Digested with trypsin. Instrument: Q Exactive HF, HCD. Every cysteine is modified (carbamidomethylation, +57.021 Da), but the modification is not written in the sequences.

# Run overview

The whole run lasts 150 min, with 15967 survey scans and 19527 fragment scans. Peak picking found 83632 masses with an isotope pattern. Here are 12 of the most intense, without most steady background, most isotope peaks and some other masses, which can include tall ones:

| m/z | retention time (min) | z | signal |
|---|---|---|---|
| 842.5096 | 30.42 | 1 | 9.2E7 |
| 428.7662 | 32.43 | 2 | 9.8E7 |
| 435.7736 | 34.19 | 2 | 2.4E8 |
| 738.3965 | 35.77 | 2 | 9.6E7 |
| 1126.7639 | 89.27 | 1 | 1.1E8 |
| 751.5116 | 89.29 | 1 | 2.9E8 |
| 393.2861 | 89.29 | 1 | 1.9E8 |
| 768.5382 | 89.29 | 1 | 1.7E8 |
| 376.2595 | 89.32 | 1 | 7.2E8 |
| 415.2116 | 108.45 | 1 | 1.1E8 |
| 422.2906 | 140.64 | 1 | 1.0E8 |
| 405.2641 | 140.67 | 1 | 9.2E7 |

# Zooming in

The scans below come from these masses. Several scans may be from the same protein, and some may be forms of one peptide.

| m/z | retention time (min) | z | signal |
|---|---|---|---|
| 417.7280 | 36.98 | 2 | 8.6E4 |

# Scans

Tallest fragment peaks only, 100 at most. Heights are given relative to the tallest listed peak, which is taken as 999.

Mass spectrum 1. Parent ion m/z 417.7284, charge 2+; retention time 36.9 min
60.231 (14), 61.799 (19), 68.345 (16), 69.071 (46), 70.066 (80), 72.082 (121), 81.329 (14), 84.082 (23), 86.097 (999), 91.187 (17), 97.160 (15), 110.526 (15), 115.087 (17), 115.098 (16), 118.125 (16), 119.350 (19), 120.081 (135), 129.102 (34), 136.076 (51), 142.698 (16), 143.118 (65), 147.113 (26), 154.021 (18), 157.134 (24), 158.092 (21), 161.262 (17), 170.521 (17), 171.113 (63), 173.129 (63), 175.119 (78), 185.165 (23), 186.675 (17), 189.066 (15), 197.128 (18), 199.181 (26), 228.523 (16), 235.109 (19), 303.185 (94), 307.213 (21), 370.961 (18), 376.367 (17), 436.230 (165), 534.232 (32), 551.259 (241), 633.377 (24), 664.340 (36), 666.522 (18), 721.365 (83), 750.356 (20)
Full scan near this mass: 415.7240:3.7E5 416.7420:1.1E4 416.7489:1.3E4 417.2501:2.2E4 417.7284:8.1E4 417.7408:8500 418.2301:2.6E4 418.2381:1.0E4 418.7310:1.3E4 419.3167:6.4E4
Call: LGLFS(fo)NR
How sure: good
Ion assignments: 86.097: Imm-L/I, 120.081: Imm-F, 143.118: a2+, 158.092: y1-NH3+, 171.113: b2+, 175.119: y1+, 534.232: y4-NH3+, 551.259: y4+, 664.340: y5+, 721.365: y6+

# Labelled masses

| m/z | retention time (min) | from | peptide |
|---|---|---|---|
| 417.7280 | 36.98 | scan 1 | LGLFS(fo)NR |